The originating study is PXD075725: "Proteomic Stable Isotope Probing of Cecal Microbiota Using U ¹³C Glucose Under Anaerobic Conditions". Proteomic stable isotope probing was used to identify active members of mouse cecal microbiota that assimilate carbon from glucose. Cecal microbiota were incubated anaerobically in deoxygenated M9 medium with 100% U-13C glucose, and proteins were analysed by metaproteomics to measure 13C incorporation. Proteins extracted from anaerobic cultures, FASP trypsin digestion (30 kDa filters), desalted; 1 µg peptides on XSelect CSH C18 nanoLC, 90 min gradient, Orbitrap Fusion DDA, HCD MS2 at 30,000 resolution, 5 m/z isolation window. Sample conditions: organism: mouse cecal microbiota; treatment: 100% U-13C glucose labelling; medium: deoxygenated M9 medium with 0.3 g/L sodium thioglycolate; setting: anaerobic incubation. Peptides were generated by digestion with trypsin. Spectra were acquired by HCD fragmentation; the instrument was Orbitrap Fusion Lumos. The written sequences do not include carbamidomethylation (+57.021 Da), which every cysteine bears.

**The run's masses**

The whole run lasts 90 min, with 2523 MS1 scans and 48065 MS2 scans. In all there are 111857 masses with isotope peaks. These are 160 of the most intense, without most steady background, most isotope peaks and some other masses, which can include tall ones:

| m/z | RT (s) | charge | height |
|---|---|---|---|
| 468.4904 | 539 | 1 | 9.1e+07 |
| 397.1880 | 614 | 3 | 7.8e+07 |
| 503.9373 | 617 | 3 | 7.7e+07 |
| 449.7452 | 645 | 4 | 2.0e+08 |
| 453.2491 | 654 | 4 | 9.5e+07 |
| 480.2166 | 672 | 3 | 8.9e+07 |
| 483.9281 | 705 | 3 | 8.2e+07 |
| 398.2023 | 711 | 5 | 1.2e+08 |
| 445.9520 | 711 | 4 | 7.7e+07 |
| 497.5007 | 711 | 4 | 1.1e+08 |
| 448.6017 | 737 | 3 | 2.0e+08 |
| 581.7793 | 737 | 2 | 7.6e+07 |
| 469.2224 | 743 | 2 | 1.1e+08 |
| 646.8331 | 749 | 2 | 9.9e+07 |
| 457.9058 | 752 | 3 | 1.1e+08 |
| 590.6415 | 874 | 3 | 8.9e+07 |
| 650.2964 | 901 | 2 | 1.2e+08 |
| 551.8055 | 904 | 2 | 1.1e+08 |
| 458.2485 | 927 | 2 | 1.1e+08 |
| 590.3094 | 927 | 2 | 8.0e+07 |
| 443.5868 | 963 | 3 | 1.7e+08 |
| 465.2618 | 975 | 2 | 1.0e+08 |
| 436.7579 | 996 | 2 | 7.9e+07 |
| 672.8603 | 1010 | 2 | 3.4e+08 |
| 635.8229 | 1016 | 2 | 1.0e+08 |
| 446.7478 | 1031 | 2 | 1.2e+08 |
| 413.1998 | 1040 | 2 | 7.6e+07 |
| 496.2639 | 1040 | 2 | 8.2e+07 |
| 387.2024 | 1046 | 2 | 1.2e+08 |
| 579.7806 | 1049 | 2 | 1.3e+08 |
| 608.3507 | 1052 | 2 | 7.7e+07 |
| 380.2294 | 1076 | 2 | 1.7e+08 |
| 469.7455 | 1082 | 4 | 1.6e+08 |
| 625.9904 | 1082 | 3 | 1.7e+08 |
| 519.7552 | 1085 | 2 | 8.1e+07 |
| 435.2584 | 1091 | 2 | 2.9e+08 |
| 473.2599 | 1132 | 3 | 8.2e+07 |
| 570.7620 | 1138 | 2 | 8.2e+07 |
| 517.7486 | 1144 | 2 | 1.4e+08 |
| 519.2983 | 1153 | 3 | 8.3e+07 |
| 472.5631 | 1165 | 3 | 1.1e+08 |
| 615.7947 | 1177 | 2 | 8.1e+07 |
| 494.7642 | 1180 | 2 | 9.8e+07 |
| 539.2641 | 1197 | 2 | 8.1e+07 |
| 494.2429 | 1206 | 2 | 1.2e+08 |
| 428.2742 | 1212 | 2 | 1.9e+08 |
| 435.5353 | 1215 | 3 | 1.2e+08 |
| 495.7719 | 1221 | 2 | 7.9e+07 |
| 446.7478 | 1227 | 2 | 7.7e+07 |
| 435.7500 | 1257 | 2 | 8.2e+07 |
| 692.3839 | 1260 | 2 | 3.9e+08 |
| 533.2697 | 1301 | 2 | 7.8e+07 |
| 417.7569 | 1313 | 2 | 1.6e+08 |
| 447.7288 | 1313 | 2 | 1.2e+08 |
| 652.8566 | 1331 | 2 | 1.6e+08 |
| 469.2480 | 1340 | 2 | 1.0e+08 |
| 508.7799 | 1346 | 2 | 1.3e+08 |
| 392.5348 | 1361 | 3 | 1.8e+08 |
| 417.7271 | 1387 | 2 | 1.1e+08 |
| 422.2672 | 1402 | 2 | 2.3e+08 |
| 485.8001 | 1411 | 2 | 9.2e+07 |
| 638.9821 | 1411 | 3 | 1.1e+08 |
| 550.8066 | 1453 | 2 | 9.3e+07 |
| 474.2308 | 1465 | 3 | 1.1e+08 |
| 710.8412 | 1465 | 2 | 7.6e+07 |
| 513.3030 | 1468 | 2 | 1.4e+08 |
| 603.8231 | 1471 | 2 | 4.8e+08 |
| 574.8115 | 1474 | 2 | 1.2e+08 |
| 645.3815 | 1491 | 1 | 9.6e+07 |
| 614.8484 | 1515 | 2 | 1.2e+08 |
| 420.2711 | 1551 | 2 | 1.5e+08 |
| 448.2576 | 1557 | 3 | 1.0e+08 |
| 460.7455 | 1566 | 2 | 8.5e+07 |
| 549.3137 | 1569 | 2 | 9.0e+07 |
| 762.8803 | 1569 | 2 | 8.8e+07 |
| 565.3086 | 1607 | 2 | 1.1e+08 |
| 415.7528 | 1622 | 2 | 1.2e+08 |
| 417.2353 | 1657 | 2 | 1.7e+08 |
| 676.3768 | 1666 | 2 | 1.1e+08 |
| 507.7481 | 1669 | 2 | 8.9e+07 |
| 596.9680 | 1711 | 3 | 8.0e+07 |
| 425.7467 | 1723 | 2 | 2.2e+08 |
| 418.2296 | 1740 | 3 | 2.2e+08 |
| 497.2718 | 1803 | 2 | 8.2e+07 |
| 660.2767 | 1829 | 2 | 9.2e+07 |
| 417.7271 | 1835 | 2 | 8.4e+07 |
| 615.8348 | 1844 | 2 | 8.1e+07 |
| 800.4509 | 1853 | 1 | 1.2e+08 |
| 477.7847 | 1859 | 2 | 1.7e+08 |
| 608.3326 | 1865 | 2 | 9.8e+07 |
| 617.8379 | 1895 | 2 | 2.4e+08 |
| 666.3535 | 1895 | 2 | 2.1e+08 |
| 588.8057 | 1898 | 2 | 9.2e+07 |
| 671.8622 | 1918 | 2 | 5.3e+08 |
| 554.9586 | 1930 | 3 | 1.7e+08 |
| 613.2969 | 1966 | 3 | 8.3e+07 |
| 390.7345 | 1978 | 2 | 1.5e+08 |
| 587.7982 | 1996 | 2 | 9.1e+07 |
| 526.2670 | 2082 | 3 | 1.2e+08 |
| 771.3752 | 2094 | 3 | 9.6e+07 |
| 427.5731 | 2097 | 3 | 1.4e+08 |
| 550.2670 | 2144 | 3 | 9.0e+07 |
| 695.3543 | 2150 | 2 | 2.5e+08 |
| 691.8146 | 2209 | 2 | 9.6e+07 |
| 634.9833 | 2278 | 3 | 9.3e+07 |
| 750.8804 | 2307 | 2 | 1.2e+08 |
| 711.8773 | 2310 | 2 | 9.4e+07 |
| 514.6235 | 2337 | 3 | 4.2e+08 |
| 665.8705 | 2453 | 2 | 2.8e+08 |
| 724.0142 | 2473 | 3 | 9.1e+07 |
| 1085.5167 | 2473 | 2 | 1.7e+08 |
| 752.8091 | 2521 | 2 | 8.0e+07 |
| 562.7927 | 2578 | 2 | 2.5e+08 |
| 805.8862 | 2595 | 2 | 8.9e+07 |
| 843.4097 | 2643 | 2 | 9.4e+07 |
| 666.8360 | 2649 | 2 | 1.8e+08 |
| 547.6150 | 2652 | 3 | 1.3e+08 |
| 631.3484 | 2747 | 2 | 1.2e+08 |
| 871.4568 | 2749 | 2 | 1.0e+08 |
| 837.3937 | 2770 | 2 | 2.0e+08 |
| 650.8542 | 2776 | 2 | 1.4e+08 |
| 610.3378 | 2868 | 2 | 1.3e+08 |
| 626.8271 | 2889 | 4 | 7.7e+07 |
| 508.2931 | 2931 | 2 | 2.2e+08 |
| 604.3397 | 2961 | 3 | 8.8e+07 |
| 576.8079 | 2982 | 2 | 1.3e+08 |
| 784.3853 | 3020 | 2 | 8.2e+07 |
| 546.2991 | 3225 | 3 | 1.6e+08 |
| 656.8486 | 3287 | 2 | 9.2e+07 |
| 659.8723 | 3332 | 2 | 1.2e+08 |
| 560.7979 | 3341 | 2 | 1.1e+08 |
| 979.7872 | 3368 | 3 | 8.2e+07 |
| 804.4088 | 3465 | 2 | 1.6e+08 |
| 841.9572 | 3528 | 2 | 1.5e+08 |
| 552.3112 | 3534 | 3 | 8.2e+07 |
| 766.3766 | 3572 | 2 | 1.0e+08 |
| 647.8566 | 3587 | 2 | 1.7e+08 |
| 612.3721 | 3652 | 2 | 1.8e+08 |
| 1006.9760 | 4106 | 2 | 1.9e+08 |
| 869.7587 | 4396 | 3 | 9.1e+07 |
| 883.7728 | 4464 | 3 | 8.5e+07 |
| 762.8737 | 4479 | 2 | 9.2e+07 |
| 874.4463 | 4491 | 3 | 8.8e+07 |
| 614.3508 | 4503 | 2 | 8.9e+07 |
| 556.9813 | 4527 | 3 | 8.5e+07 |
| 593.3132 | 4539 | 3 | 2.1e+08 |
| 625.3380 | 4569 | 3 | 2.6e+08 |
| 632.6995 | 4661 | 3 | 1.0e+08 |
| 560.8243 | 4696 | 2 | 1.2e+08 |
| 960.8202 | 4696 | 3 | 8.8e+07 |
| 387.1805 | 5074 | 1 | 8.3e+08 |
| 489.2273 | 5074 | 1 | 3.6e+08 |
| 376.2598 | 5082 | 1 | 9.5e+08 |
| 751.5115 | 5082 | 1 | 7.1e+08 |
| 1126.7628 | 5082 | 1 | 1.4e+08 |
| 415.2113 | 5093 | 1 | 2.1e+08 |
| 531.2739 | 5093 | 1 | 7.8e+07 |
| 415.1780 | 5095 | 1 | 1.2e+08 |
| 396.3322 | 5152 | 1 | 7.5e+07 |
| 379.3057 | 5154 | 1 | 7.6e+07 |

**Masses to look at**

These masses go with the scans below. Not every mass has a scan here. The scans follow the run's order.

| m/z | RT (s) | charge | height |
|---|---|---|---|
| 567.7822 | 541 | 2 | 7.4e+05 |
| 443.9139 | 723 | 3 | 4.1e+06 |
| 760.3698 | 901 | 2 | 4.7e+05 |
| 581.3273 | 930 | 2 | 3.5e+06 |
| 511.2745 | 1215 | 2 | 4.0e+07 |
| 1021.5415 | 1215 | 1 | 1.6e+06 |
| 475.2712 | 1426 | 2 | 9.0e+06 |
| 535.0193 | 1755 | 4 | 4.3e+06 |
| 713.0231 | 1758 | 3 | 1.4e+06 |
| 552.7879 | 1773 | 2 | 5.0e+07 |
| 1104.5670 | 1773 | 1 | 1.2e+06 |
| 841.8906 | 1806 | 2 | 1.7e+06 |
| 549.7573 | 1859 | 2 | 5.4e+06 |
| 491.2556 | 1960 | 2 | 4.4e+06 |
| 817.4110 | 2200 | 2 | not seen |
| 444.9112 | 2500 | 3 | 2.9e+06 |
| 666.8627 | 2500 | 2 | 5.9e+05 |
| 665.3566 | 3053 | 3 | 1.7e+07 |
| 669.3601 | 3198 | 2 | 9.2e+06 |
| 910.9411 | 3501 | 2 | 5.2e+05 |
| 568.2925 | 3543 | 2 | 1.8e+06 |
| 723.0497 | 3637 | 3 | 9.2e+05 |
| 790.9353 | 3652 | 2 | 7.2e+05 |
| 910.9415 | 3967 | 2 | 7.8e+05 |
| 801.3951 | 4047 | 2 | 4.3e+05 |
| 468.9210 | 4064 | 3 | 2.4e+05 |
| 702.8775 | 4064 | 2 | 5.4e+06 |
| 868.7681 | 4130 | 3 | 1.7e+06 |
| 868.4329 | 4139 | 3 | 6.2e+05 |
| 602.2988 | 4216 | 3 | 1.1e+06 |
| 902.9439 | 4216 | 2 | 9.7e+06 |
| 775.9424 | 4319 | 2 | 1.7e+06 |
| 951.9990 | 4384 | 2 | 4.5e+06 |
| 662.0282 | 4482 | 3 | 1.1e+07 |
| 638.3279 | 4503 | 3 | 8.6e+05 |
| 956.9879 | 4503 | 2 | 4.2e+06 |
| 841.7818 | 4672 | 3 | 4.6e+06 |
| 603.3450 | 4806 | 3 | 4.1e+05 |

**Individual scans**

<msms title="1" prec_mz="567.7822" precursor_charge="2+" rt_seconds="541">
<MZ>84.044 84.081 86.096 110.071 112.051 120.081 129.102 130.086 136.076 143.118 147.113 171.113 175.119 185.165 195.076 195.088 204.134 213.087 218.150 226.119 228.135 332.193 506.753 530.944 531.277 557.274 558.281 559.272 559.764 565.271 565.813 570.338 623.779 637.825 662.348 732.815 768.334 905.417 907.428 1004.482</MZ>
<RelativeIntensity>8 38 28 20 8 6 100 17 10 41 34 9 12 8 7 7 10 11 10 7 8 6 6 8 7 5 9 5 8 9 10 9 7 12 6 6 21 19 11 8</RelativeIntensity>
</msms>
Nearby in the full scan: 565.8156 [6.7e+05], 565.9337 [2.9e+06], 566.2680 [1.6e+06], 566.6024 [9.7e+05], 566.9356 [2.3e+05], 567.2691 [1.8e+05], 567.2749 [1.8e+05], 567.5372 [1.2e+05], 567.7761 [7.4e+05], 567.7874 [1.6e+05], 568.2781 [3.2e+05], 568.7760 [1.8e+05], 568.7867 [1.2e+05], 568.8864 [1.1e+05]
Marked peaks: y1 147.11, y6 662.35, y8 907.43, b2 228.14, y1-H2O 129.10, y1-NH3 130.09, parent-NH3²⁺ 559.27, immonium Q-NH3 84.04, immonium K-NH3 84.08, immonium L/I 86.10
Match: INNMQSTAQK (confidence 0.90)

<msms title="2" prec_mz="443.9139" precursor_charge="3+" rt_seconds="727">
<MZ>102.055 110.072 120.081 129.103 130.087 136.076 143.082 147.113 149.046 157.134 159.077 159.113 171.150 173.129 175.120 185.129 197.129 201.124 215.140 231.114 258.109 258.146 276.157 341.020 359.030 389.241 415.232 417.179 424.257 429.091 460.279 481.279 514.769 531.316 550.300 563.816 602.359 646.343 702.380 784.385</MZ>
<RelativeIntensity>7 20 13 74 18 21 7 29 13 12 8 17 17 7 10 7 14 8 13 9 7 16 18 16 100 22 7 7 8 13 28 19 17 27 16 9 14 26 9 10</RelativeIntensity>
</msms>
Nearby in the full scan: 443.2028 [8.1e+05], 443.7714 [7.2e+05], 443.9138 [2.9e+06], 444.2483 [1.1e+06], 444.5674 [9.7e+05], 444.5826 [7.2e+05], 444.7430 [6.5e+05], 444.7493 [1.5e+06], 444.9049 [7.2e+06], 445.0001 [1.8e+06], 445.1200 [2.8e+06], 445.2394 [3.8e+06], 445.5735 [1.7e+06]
Marked peaks: nothing assigned
Match: no peptide assigned

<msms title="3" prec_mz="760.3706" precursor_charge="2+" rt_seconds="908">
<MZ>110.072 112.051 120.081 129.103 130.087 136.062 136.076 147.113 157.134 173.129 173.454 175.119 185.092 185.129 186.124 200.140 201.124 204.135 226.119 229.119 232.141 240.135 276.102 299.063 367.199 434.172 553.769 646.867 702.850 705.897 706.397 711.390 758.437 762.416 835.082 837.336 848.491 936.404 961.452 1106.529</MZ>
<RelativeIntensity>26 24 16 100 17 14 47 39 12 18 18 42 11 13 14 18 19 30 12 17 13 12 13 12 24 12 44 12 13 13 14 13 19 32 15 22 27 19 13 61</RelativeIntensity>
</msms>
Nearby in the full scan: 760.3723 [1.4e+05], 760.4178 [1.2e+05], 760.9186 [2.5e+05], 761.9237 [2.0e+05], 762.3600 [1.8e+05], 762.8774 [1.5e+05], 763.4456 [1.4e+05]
Marked peaks: y1 175.12, y2 232.14, y7 837.34, y8 936.40, b2 186.12, b3-NH3 226.12
Match: KGGIEVVSCPTCGR (confidence 0.90)

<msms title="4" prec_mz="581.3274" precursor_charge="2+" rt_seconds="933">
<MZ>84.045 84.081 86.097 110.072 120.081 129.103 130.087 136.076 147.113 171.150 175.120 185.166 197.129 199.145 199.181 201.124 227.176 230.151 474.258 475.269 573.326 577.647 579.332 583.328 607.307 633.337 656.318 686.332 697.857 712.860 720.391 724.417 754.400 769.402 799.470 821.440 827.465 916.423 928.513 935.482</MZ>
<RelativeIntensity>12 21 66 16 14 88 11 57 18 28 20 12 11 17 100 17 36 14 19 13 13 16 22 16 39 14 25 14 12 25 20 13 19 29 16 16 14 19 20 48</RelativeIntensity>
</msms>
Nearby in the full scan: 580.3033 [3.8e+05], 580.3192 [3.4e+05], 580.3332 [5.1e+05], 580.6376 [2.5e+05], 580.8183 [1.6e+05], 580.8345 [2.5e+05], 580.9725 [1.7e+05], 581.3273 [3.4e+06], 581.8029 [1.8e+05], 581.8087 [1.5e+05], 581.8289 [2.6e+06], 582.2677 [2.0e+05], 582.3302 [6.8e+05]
Marked peaks: nothing assigned
Match: unidentified

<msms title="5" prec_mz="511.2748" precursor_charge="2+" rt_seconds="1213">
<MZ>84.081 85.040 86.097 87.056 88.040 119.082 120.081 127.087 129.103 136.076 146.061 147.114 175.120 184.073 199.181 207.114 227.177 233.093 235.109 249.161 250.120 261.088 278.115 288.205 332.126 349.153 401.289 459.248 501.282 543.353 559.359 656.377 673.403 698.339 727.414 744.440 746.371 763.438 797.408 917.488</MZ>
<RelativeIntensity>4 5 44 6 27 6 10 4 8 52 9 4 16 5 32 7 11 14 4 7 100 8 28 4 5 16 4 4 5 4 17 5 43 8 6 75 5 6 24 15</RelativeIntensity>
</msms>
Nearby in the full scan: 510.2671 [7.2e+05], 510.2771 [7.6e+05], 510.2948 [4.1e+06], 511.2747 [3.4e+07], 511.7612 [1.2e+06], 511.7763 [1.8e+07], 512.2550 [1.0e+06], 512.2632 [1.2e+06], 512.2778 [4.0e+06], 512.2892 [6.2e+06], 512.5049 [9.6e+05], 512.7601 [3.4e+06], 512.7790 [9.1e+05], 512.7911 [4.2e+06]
Marked peaks: y1 175.12, y2 288.21, y3 401.29, y5 559.36, y6 673.40, y7 744.44, b2 278.12, b3 349.15, y6-NH3 656.38, y7-NH3 727.41, b2-NH3 261.09, b3-NH3 332.13, a1 87.06, a2 250.12, internal LL-CO 199.18, internal YA-CO 207.11, internal LL 227.18, internal YA 235.11, immonium L/I 86.10, immonium Y 136.08
Match: NYANGTLLR (confidence 0.99)

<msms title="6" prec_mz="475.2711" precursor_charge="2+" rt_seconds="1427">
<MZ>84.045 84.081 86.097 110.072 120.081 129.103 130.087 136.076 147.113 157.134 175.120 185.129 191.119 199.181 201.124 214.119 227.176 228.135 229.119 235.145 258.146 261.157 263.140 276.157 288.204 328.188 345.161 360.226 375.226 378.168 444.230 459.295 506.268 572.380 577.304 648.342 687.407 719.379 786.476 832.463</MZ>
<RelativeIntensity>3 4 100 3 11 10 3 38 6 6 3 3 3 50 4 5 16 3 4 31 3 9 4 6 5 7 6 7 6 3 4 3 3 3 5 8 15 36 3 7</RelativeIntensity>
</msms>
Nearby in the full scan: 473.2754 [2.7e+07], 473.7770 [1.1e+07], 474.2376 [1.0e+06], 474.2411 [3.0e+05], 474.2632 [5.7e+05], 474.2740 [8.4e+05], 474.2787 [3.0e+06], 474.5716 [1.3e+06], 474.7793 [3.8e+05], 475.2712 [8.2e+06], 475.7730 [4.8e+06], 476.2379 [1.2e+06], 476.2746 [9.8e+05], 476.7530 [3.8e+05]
Marked peaks: y1 147.11, y2 261.16, y3 360.23, y4 459.30, y5 572.38, y6 687.41, y7 786.48, b2 263.14, b3 378.17, y1-H2O 129.10, y1-NH3 130.09, a2 235.15, internal DL-CO 201.12, internal VN 214.12, internal DL 229.12, internal VDL 328.19, immonium K-NH3 84.08, immonium L/I 86.10, immonium Y 136.08
Match: YVDLVVNK (confidence 0.98)

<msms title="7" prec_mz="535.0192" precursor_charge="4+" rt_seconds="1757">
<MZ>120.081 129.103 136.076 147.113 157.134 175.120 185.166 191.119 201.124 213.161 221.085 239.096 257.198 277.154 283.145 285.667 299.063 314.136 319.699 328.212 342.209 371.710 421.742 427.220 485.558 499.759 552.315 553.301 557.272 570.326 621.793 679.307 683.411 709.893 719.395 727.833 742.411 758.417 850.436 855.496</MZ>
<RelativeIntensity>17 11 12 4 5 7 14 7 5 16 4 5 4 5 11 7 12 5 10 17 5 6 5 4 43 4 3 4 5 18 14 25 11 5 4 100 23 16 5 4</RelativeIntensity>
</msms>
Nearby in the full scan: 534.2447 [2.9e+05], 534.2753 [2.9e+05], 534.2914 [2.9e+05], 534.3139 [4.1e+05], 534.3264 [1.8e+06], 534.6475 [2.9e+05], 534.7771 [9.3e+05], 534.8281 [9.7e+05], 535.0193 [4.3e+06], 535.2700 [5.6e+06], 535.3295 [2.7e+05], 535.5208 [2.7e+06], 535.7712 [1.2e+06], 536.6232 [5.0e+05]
Marked peaks: y1 175.12, y7²⁺ 499.76, y8²⁺ 557.27, y9²⁺ 621.79, y10²⁺ 679.31, y11²⁺ 727.83, y11³⁺ 485.56, b2 257.20, b2²⁺ 129.10, b5 570.33, b5²⁺ 285.67, b6 683.41, b6²⁺ 342.21, b5-H2O 552.32, b5-NH3 553.30, b5-NH3²⁺ 277.15, internal PTD 314.14, internal PTDI 427.22, immonium F 120.08, immonium Y 136.08
Match: KKPTDIPDEDRDFYLER (confidence 0.99)

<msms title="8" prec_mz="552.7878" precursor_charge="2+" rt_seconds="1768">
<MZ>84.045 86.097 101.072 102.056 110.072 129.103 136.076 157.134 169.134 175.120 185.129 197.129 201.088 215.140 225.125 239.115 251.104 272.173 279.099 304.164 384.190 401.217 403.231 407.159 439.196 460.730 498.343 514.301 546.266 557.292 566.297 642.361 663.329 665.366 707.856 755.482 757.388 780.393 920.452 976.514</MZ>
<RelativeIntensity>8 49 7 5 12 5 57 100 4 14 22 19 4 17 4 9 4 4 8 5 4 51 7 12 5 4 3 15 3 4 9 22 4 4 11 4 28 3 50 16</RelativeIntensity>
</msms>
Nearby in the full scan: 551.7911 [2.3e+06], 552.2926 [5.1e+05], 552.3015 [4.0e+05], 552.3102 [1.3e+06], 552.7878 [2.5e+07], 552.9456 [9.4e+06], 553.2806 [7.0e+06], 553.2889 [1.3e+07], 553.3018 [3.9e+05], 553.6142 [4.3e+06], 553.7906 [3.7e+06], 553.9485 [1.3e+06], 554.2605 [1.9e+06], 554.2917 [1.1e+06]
Marked peaks: y1 175.12, y2 304.16, y3 401.22, y4 514.30, y5 642.36, y6 757.39, y7 920.45, y7²⁺ 460.73, b2 185.13, y3-NH3 384.19, a2 157.13, internal YD-CO 251.10, internal YD 279.10, internal YDQ 407.16, immonium E-H2O 84.05, immonium L/I 86.10, immonium Q 101.07, immonium E 102.06, immonium Y 136.08
Match: AIYDQIPER (confidence 0.99)
Probable co-eluting peptide: ELAETHPVDVYVER (3+), giving y3 403.23, y4 566.30, y5 665.37, y6 780.39, y8 976.51

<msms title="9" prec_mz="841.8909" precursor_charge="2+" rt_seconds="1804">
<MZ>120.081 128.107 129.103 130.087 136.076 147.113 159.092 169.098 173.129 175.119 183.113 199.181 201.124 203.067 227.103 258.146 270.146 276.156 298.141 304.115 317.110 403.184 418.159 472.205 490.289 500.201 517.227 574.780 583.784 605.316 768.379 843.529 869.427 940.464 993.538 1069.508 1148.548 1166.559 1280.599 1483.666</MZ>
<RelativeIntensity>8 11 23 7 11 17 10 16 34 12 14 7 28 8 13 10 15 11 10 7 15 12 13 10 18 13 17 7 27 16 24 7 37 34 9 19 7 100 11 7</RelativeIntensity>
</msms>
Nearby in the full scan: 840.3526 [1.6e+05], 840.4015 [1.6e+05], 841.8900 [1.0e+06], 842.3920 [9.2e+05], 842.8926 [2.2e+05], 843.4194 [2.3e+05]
Marked peaks: y1 147.11, y2 276.16, y4 490.29, y5 605.32, y6 768.38, y7 869.43, y8 940.46, y9 1069.51, y10 1166.56, y10²⁺ 583.78, y11 1280.60, b2 201.12, b4 403.18, b5 517.23, y1-H2O 129.10, y1-NH3 130.09, y2-H2O 258.15, y10-H2O 1148.55, y10-H2O²⁺ 574.78, b2-H2O 183.11, b3-H2O 270.15, b5-NH3 500.20, a2 173.13, internal SD 203.07, internal PE 227.10, internal PEA 298.14, internal TSD 304.12, internal SDN 317.11, internal TSDN 418.16, immonium Y 136.08
Match: VTSDNPEATYDTLEK (confidence 0.99)

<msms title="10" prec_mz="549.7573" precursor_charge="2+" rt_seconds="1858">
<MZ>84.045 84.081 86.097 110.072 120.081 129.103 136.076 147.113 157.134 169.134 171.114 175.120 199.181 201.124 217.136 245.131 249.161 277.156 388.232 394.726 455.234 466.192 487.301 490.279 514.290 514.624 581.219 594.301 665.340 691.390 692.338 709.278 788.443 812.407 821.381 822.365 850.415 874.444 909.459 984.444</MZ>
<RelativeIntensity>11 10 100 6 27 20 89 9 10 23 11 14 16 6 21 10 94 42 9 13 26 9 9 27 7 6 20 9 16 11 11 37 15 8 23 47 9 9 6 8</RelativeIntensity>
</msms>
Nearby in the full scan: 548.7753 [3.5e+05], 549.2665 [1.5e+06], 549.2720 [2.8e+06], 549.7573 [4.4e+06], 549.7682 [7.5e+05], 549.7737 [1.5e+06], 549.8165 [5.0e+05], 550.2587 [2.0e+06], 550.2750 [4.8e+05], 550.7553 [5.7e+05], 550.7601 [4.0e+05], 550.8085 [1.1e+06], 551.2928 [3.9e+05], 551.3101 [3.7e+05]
Marked peaks: y1 175.12, y3 466.19, y4 581.22, y5 709.28, y6 822.37, b2 277.16, a2 249.16, immonium Q-NH3 84.05, immonium L/I 86.10, immonium Y 136.08
Match: YLIQDMCR (confidence 0.99)
Probable co-eluting peptide: TSPFAFTGNR (2+), giving y5 594.30, y6 665.34, y7 812.41, y8 909.46

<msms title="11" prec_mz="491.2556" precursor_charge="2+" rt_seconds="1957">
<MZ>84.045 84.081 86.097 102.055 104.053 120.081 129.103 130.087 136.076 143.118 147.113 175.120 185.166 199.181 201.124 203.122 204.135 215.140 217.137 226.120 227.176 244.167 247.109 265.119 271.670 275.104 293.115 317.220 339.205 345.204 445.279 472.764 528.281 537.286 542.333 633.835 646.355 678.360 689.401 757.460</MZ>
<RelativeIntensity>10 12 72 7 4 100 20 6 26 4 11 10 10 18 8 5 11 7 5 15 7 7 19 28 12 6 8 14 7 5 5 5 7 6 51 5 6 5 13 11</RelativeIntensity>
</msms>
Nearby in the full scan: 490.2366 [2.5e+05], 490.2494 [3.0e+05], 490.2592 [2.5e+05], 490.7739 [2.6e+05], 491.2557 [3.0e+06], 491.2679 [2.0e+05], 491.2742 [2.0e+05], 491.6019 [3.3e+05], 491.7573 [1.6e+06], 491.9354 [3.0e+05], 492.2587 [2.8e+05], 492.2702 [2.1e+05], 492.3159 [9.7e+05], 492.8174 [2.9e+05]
Marked peaks: y1 147.11, y2 204.14, y3 317.22, y4 445.28, y5 542.33, y5²⁺ 271.67, y6 689.40, y6²⁺ 345.20, b2 293.12, y1-H2O 129.10, y1-NH3 130.09, b2-H2O 275.10, a1 102.06, a2 265.12, internal PQ 226.12, internal PQI 339.21, immonium E-H2O 84.05, immonium K-NH3 84.08, immonium L/I 86.10, immonium F 120.08, immonium Y 136.08
Match: EYFPQIGK (confidence 0.98)

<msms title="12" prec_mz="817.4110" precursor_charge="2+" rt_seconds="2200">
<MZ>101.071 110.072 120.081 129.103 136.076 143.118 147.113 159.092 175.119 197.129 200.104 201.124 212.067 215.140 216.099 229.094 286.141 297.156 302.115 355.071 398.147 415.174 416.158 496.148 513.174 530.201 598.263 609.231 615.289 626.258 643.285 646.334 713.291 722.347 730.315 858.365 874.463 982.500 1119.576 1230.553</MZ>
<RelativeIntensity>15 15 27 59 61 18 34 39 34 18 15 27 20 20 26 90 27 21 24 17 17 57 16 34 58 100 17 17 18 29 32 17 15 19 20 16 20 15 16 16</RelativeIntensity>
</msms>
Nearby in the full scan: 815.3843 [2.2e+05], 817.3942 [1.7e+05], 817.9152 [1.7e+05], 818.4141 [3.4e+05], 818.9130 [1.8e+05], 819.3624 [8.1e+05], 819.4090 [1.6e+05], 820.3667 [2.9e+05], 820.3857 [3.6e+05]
Marked peaks: nothing assigned
Match: no confident match

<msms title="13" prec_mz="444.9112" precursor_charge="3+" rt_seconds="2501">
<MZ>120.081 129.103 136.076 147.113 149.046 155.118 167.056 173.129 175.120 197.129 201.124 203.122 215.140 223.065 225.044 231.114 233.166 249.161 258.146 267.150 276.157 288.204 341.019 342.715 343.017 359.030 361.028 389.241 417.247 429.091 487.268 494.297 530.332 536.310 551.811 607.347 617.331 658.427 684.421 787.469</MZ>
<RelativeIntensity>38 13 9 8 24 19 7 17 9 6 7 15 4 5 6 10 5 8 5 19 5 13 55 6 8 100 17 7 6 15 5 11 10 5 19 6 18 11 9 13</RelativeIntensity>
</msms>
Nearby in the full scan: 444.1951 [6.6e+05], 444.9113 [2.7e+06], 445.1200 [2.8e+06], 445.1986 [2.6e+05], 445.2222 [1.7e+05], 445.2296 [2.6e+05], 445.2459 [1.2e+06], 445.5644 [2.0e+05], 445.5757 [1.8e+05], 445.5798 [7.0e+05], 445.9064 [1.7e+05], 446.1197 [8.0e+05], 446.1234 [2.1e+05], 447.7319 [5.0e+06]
Marked peaks: y1 175.12, y2 288.20, y3 417.25, y4 530.33, y5 658.43, y6 787.47, y8²⁺ 494.30, y9²⁺ 551.81, y10²⁺ 617.33, b2 231.11, a2 203.12
Match: VMDSLEKLELR (confidence 0.99)

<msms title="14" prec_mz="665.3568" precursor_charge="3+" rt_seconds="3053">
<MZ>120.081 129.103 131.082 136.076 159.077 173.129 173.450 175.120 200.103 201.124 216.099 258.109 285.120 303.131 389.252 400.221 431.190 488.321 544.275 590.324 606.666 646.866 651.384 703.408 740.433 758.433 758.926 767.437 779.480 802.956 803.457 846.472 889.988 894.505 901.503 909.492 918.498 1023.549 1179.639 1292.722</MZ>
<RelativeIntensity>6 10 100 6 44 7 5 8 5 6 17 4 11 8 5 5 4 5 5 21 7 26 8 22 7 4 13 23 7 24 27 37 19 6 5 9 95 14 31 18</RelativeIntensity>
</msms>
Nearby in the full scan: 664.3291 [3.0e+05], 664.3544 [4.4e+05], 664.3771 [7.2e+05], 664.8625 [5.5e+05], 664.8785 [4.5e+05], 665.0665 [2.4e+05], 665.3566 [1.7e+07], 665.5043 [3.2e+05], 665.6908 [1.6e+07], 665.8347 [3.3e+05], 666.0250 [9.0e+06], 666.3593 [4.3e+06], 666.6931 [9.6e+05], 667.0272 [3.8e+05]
Marked peaks: nothing assigned
Match: no reliable match

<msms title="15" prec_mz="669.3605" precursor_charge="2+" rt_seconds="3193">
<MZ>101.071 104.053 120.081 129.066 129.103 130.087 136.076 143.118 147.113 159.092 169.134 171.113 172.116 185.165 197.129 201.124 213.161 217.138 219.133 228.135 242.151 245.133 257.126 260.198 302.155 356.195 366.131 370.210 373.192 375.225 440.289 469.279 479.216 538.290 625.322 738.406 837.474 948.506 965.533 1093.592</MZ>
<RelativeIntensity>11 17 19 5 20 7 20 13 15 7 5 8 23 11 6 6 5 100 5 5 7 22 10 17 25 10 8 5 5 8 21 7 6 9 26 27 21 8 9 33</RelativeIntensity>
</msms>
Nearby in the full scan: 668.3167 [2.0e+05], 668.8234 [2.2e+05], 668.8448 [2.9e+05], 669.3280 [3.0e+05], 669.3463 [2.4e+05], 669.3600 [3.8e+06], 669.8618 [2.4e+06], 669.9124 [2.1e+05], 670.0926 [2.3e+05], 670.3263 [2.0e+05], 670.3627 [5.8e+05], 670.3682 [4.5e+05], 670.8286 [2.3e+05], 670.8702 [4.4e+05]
Marked peaks: y1 147.11, y2 260.20, y3 375.23, y4 538.29, y5 625.32, y6 738.41, y7 837.47, y8 965.53, y10 1093.59, b2 245.13, b3 302.16, b4 373.19, y1-H2O 129.10, y1-NH3 130.09, y8-NH3 948.51, a2 217.14, internal GA 129.07, internal LG-CO 143.12, internal LG 171.11, internal VI-CO 185.17, internal IS 201.12, internal VI 213.16, internal QV 228.14, internal LGA 242.15, internal GAQ 257.13, internal GAQV 356.20, internal SYD 366.13, internal LGAQ 370.21, internal ISYD 479.22, immonium Q 101.07, immonium M 104.05, immonium Y 136.08
Match: MLGAQVISYDLK (confidence 0.99)

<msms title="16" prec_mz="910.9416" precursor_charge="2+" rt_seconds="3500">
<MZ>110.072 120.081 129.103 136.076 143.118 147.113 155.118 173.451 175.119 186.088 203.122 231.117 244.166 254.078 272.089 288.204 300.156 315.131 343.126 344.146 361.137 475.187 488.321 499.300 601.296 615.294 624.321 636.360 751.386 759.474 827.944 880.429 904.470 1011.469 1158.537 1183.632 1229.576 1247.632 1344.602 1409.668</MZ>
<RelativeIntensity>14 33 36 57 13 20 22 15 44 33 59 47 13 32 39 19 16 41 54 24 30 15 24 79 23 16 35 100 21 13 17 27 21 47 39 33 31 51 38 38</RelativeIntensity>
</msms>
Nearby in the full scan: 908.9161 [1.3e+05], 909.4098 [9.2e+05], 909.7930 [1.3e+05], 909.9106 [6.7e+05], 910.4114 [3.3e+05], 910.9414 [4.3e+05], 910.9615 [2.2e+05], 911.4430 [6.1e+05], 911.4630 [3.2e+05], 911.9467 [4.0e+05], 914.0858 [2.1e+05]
Marked peaks: y1 175.12, y2 288.20, y4 488.32, y7 759.47, y11 1247.63, y11²⁺ 624.32, b2 231.12, y11-CH4SO 1183.63, a2 203.12, internal VDE 344.15, internal MVDE 475.19
Match: VMVDEPDEM(+15.99)SAISILR (confidence 0.90)

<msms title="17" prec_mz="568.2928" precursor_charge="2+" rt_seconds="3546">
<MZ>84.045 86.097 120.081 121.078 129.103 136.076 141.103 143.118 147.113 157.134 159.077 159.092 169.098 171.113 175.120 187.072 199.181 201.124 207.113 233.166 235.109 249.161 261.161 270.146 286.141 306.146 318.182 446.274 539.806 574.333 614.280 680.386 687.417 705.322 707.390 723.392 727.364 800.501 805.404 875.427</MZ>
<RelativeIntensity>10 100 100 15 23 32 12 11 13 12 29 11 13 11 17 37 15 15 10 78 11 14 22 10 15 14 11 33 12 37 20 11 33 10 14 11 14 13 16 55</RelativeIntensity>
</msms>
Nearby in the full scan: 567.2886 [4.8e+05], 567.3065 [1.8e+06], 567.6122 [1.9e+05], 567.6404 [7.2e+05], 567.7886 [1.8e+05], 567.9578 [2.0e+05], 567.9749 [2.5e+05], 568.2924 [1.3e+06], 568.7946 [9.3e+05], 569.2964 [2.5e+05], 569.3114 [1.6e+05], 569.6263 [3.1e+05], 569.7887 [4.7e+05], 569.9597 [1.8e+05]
Marked peaks: y1 147.11, y5 705.32, y7 875.43, b2 261.16, b3 318.18, y1-H2O 129.10, a2 233.17, internal LG-CO 143.12, internal LG 171.11, internal GLD 286.14, immonium E-H2O 84.05, immonium L/I 86.10, immonium F 120.08, immonium W 159.09
Match: FLGLDWEQK (confidence 0.45) / another sequence or form (confidence 0.55)

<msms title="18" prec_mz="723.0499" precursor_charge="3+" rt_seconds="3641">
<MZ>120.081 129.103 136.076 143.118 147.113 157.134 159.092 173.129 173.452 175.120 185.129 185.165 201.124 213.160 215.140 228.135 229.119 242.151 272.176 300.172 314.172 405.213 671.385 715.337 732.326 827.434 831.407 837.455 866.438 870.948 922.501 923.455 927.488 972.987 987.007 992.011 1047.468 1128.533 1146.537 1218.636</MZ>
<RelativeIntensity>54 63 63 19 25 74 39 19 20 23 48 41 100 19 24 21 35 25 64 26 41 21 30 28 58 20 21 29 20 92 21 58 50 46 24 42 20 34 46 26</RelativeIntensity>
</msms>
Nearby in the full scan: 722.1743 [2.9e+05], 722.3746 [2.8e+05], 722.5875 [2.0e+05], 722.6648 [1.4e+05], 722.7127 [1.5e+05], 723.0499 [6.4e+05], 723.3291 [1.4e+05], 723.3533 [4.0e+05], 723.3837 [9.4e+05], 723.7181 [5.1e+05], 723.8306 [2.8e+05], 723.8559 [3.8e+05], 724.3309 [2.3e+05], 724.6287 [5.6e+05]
Marked peaks: y1 175.12, y14²⁺ 827.43, y15²⁺ 870.95, y16²⁺ 927.49, y17²⁺ 992.01, b2 185.13, b3 314.17, a2 157.13
Match: ALEISVERDPENADILNLR (confidence 0.90)

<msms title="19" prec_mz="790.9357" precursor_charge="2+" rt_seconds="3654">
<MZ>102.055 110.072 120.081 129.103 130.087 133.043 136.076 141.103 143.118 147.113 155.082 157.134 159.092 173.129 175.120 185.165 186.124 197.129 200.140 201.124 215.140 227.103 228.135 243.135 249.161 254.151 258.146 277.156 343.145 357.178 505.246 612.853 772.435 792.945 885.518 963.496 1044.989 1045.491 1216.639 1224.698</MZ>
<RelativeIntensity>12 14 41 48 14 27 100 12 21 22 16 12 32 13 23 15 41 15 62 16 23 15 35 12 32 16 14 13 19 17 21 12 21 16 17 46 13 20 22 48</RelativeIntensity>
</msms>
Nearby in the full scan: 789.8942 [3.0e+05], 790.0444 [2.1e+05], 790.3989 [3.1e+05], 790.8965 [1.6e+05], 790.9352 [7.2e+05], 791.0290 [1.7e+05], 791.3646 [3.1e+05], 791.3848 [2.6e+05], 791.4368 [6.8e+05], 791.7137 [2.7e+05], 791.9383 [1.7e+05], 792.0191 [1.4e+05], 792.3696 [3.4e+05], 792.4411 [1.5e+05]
Marked peaks: y1 175.12, y7 772.44, y8 885.52, y11 1224.70, y11²⁺ 612.85, b2 228.14, b3 357.18, a2 200.14, immonium E 102.06
Match: NIEPELLQADIAVR (confidence 0.90)

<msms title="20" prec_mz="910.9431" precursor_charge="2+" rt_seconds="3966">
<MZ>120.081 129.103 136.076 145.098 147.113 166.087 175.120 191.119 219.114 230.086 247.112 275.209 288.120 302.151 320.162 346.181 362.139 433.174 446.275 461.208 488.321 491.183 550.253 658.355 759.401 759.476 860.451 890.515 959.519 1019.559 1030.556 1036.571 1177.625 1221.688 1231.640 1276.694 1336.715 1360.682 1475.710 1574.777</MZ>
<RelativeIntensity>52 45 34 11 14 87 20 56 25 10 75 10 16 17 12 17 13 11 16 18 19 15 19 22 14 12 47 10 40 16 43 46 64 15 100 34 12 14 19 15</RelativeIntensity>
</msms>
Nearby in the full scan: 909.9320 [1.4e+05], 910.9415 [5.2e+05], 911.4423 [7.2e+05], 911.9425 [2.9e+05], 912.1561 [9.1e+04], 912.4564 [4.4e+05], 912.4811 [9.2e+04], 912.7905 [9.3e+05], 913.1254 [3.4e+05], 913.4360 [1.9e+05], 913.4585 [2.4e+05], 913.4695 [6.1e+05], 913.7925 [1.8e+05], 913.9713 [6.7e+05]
Same precursor as scan 16, but 8 min later. A modification may sit on another residue here, which would move the fragments between the two sites. Recurring here: that scan's y1, y4 and y7.
Marked peaks: y1 175.12, y4 488.32, y7 759.48, y8 890.52, y9 1019.56, y11 1231.64, y12 1360.68, y13 1475.71, y14 1574.78, b2 247.11, b3 346.18, b4 461.21, a2 219.11, internal M(+15.99)VD 362.14, internal M(+15.99)VDE 491.18
Match: VM(+15.99)VDEPDEMSAISILR (confidence 0.99)

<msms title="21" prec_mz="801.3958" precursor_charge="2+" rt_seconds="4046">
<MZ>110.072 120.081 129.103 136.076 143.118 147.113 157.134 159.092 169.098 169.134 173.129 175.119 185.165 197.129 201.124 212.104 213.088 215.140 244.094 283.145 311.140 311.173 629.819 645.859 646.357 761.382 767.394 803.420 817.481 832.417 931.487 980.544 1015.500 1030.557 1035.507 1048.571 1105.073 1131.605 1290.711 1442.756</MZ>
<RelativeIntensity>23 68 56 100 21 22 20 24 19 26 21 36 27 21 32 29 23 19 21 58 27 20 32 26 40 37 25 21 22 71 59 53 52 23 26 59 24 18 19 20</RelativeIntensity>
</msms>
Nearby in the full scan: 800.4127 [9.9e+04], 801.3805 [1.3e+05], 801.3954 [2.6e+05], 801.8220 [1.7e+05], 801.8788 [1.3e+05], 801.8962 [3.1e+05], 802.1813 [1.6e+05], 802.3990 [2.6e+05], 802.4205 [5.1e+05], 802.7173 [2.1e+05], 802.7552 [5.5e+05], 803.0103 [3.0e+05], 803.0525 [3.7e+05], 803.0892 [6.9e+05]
Marked peaks: y1 147.11, y7 767.39, y10 1048.57, b2 311.14, y1-H2O 129.10, y10-H2O 1030.56, a2 283.15, immonium F 120.08, immonium Y 136.08
Match: YFNEAPLSASDFLK (confidence 0.70) / another sequence or form (confidence 0.30)

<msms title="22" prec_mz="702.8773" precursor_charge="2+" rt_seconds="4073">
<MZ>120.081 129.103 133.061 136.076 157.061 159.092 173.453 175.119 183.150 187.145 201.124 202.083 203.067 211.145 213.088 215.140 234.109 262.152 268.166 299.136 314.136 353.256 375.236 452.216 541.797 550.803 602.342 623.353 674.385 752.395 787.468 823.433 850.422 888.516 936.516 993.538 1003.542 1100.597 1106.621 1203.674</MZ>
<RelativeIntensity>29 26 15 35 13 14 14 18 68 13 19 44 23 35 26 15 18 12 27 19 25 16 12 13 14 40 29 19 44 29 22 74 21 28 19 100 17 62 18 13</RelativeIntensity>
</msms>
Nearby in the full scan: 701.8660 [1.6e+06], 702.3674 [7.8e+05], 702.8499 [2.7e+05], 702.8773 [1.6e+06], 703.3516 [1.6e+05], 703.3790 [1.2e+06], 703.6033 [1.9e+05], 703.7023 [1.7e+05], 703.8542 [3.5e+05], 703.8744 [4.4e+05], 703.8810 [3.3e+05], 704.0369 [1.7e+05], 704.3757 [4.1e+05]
Marked peaks: y1 175.12, y2 262.15, y3 375.24, y5 623.35, y6 752.40, y7 823.43, y8 936.52, y9 993.54, y10 1106.62, y11 1203.67, y11²⁺ 602.34, b2 202.08, b3 299.14, b5-NH3 452.22, internal PL-CO 183.15, internal TL-CO 187.15, internal LS 201.12, internal PL 211.15, internal TL 215.14, internal PLG 268.17, immonium F 120.08
Match: SNPLGLAEFTLSR (confidence 0.98)
Probable co-eluting peptide: SDVPDTLAEVLSR (2+), giving b2 203.07, y6 674.39, y7 787.47, y8 888.52, y9 1003.54, y10 1100.60

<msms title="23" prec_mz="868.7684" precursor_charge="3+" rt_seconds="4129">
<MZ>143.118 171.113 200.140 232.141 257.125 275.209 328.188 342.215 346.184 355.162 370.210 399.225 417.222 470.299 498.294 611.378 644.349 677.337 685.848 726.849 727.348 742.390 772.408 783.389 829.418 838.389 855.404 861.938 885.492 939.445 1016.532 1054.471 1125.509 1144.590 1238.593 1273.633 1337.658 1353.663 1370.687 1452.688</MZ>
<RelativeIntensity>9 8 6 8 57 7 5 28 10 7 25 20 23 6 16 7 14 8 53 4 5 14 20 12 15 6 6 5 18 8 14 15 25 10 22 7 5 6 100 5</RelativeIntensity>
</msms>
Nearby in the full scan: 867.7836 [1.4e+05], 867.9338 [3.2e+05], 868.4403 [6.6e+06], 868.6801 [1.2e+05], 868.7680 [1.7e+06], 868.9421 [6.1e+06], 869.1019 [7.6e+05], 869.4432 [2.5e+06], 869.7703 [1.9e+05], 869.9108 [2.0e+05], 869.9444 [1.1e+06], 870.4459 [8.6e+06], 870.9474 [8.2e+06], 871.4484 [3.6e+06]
Marked peaks: nothing assigned
Match: not identified

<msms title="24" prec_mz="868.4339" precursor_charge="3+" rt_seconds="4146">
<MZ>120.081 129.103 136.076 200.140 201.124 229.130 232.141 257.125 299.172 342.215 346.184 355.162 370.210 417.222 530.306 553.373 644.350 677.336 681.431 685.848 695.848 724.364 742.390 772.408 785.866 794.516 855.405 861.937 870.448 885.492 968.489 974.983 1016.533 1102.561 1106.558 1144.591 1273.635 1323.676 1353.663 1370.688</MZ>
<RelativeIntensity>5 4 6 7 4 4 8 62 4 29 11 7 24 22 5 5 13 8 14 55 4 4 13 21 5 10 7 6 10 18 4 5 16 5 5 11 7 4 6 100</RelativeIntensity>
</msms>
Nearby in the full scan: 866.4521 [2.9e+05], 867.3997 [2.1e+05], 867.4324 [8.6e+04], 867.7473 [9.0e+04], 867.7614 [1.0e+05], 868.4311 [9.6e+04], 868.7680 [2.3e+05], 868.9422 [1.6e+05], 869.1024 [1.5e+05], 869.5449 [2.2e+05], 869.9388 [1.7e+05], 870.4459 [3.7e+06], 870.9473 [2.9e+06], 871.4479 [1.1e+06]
Marked peaks: y18²⁺ 974.98, y21²⁺ 1102.56, y1-H2O 129.10, y13-NH3²⁺ 724.36, immonium F 120.08
Match: AADAAAAIGEGLQSFCIPGSVADQRK (confidence 0.60) / another sequence or form (confidence 0.40)

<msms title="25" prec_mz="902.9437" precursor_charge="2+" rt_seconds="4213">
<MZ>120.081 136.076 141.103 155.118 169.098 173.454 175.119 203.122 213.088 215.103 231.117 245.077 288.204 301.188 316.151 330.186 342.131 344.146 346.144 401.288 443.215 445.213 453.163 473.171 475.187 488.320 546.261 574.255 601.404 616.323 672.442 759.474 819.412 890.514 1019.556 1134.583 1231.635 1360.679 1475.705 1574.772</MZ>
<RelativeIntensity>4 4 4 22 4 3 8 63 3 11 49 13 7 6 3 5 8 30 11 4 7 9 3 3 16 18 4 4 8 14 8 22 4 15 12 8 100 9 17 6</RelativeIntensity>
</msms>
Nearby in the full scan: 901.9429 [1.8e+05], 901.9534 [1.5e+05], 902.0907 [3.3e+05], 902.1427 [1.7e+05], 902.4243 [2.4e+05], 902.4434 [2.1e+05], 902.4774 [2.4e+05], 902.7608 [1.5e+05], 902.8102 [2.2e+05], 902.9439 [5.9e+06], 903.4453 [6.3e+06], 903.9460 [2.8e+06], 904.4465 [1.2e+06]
Compared with scan 16, this peptide measures about 16.00 Da lighter. Shared peaks include that scan's b2, y1, y2, y4 and y7. Moved by the same mass, divided by the ion's charge: scan 16's y11 to 1231.64, y11²⁺ to 616.32.
Marked peaks: y1 175.12, y2 288.20, y3 401.29, y4 488.32, y5 601.40, y6 672.44, y7 759.47, y8 890.51, y9 1019.56, y10 1134.58, y11 1231.64, y11²⁺ 616.32, y12 1360.68, y13 1475.71, y14 1574.77, b2 231.12, b3 330.19, b4 445.21, b5 574.26, a2 203.12, a5 546.26, internal PD 213.09, internal VD 215.10, internal DE 245.08, internal DEP 342.13, internal VDE 344.15, internal MVD 346.14, internal PDEM 473.17, internal MVDE 475.19
Match: VMVDEPDEMSAISILR (confidence 0.99)

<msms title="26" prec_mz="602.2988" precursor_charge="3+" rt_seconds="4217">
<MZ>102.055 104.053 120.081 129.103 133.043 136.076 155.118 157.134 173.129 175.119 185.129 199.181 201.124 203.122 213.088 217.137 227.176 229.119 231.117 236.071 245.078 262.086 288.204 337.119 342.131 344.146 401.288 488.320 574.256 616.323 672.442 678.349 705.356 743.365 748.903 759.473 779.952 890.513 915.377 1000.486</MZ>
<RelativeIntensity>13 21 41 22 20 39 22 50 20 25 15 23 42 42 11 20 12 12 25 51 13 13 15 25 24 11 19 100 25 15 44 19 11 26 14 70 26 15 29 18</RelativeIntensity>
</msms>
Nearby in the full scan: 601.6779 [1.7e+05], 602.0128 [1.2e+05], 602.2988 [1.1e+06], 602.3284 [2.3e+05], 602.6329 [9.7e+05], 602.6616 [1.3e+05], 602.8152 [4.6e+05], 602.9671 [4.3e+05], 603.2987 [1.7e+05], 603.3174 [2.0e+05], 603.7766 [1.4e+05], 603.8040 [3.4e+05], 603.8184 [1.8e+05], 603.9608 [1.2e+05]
Same neutral mass as scan 25, at another charge and at about the same time. The peaks in common include scan 25's y1, y2, y3, y4, y6, y7, y8 and y11²⁺.
Marked peaks: y1 175.12, y2 288.20, y3 401.29, y4 488.32, y6 672.44, y7 759.47, y8 890.51, y11²⁺ 616.32, b2 231.12, b5 574.26, b8 915.38, a2 203.12, internal AI-CO 157.13, internal IS-CO 173.13, internal AI 185.13, internal IL-CO 199.18, internal IS 201.12, internal PD 213.09, internal IL 227.18, internal DE 245.08, internal DEP 342.13, internal VDE 344.15, immonium E 102.06, immonium M 104.05
Match: VMVDEPDEMSAISILR (confidence 0.99)

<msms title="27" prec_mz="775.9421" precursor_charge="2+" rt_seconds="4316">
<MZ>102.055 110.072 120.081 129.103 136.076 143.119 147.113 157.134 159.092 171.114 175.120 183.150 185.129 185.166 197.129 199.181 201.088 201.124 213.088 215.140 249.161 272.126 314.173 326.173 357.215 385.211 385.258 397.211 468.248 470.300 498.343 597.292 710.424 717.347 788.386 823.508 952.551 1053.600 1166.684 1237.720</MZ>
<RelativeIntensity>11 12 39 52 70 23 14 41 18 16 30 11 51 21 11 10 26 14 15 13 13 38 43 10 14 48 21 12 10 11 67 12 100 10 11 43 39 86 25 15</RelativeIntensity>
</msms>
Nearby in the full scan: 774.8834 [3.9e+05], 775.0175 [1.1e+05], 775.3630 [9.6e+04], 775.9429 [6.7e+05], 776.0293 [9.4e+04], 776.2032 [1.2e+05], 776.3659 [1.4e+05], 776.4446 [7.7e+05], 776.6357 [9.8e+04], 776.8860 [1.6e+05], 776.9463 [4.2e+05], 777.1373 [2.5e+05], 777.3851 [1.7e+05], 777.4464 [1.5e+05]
Marked peaks: y1 175.12, y3 385.26, y4 498.34, y6 710.42, y7 823.51, y8 952.55, y9 1053.60, y10 1166.68, y11 1237.72, b2 185.13, b3 314.17, b4 385.21, a2 157.13, a4 357.22, internal LT-H2O 197.13, internal AE 201.09, internal PD 213.09, internal LT 215.14, internal AEA 272.13, internal LPD 326.17, immonium E 102.06
Match: IAEALTELPDLPIR (confidence 0.99)

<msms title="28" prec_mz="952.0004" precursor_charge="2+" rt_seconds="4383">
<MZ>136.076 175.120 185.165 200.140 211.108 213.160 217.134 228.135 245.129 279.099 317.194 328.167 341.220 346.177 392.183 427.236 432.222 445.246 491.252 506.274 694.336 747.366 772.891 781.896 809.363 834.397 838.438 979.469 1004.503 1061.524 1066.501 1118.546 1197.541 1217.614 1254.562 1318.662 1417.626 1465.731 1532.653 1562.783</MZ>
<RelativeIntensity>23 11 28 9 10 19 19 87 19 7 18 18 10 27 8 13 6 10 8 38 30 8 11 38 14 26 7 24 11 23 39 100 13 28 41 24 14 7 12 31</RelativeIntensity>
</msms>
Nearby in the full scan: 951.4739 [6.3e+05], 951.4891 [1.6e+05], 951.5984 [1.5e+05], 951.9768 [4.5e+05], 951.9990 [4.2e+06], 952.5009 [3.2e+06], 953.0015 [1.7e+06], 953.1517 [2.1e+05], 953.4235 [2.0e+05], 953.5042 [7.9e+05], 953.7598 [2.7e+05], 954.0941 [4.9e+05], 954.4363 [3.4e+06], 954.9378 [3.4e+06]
Marked peaks: y1 175.12, y3 317.19, y4 432.22, y7 747.37, y8 834.40, y10 1004.50, y11 1061.52, y12 1118.55, y13 1217.61, y14 1318.66, y15 1465.73, y16 1562.78, y16²⁺ 781.90, y17²⁺ 838.44, b2 228.14, b3 341.22, y16-H2O²⁺ 772.89, b2-NH3 211.11, a2 200.14, internal PF-CO 217.13, internal PF 245.13, internal PFT-H2O 328.17, internal PFT 346.18, internal PFTV 445.25
Match: INIPFTVGGGISSVEDAAR (confidence 0.99)

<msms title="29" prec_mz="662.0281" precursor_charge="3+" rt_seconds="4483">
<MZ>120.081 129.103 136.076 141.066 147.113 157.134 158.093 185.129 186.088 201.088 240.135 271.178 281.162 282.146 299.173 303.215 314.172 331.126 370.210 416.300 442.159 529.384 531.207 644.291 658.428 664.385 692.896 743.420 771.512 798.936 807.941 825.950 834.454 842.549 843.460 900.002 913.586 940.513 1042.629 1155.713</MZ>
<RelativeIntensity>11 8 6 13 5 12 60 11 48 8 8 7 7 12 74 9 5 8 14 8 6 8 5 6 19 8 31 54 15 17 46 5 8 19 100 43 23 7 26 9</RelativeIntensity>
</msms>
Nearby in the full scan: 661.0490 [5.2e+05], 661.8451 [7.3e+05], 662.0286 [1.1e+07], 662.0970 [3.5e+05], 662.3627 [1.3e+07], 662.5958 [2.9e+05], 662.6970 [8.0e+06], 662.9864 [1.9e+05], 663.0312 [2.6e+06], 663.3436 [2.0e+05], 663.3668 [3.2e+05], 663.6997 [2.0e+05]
Marked peaks: y1 147.11, y2 303.22, y3 416.30, y4 529.38, y5 658.43, y6 771.51, y7 842.55, y8 913.59, y9 1042.63, y10 1155.71, y12²⁺ 664.39, y13²⁺ 692.90, y14²⁺ 743.42, y15²⁺ 807.94, y16²⁺ 843.46, y17²⁺ 900.00, b2 186.09, b3 299.17, b4 370.21, y1-H2O 129.10, y15-H2O²⁺ 798.94, y16-H2O²⁺ 834.45, b3-H2O 281.16, b3-NH3 282.15, a2 158.09, a3 271.18, internal AL-CO 157.13, internal AL 185.13, internal AE 201.09, internal LAE 314.17, internal TGGD 331.13
Match: NALAETGGDIEAAIEIIRK (confidence 0.99)

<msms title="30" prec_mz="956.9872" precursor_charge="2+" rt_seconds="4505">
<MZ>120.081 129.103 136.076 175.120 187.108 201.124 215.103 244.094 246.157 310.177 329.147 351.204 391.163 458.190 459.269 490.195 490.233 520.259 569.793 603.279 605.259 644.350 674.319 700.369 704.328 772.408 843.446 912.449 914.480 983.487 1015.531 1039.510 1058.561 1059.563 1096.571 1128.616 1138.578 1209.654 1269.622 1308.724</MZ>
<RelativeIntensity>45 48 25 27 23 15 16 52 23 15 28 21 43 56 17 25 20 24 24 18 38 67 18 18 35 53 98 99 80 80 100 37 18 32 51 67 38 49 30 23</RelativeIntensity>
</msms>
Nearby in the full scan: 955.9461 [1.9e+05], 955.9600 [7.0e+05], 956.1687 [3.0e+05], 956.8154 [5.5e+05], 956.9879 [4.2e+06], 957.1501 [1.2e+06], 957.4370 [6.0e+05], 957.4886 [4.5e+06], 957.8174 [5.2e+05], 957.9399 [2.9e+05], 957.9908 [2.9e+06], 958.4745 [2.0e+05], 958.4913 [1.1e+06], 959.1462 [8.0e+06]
Marked peaks: y2 310.18, y5 700.37, y7 912.45, y8 983.49, y9 1096.57, y10 1209.65, y11 1308.72, b2 215.10, b3 329.15, b4 458.19, b5 605.26, b6 704.33, y1-H2O 129.10, a2 187.11, internal NEF 391.16, internal PDNY 490.20, internal VNEF 490.23, internal PDNYI 603.28, immonium F 120.08, immonium Y 136.08
Match: DVNEFVIIAPDNYIYK (confidence 0.99)
Probable co-eluting peptide: AGVKPEQVDEVLMGCVIQAAQGQNVAR (3+), giving y1 175.12, y2 246.16, y4 459.27, y6 644.35, y7 772.41, y8 843.45, y9 914.48

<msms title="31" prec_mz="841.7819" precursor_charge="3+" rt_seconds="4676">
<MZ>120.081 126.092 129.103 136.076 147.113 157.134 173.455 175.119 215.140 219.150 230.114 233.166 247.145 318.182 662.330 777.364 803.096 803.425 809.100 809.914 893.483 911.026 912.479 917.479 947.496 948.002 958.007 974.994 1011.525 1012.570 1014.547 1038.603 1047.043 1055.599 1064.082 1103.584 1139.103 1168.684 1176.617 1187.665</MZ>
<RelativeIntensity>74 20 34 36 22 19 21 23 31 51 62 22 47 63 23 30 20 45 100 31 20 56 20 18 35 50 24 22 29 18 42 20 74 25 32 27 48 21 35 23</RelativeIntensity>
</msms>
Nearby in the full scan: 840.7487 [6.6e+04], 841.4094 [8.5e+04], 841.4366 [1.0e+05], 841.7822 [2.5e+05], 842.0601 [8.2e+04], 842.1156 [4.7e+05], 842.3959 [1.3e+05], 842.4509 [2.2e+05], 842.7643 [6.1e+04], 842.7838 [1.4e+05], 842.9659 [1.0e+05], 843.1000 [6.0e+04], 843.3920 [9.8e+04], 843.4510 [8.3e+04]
Marked peaks: y1 147.11, y16²⁺ 947.50, y17²⁺ 1011.53, y18²⁺ 1047.04, y19²⁺ 1103.58, y20²⁺ 1139.10, b2 247.15, b3 318.18, y1-H2O 129.10, a2 219.15, immonium F 120.08, immonium Y 136.08, y16²⁺ 13C 948.00
Match: VFAIAQALEEGYTIERIEELTK (confidence 0.90)

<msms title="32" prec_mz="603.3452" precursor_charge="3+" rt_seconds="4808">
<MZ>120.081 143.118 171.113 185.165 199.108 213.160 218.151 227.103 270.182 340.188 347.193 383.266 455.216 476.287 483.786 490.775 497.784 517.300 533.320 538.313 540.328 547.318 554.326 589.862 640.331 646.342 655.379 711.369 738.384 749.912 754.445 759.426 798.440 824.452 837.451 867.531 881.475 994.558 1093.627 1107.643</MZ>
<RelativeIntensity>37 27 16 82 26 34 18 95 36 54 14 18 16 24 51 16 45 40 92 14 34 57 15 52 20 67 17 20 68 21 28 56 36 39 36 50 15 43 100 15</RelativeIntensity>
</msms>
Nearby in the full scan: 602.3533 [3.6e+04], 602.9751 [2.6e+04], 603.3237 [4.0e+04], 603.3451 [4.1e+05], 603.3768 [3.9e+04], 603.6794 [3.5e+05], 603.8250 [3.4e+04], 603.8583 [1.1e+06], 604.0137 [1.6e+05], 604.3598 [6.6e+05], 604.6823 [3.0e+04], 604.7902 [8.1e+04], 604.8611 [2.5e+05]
Marked peaks: nothing assigned
Match: not identified

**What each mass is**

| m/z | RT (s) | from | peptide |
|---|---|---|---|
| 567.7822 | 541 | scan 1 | INNMQSTAQK |
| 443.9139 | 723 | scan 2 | no label |
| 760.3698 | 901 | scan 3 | KGGIEVVSCPTCGR |
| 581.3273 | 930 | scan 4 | no label |
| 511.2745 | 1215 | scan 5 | NYANGTLLR |
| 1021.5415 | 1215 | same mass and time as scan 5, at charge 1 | NYANGTLLR |
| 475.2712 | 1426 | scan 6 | YVDLVVNK |
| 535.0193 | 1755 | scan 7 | KKPTDIPDEDRDFYLER |
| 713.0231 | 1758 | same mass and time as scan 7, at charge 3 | KKPTDIPDEDRDFYLER |
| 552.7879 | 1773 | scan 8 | AIYDQIPER |
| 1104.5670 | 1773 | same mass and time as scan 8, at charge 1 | AIYDQIPER |
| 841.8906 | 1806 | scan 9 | VTSDNPEATYDTLEK |
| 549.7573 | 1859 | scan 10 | YLIQDMCR |
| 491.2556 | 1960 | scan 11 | EYFPQIGK |
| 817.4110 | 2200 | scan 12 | no label |
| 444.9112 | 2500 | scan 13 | VMDSLEKLELR |
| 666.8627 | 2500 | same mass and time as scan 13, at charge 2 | VMDSLEKLELR |
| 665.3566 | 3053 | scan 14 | no label |
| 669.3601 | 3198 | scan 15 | MLGAQVISYDLK |
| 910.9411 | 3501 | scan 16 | VMVDEPDEM(+15.99)SAISILR |
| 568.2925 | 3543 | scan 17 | FLGLDWEQK (only a guess) |
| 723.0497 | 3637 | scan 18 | ALEISVERDPENADILNLR |
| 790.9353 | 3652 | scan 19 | NIEPELLQADIAVR |
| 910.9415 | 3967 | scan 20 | VM(+15.99)VDEPDEMSAISILR |
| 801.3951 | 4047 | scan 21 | YFNEAPLSASDFLK (uncertain) |
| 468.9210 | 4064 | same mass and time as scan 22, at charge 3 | SNPLGLAEFTLSR |
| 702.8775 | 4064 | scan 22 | SNPLGLAEFTLSR |
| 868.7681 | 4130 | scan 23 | no label |
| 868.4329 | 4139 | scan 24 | AADAAAAIGEGLQSFCIPGSVADQRK (uncertain) |
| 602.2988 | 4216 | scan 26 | VMVDEPDEMSAISILR |
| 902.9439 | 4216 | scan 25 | VMVDEPDEMSAISILR |
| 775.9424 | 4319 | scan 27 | IAEALTELPDLPIR |
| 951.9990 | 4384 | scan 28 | INIPFTVGGGISSVEDAAR |
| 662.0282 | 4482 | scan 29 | NALAETGGDIEAAIEIIRK |
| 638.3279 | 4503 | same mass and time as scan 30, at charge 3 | DVNEFVIIAPDNYIYK |
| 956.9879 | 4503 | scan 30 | DVNEFVIIAPDNYIYK |
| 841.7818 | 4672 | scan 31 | VFAIAQALEEGYTIERIEELTK |
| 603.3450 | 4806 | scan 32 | no label |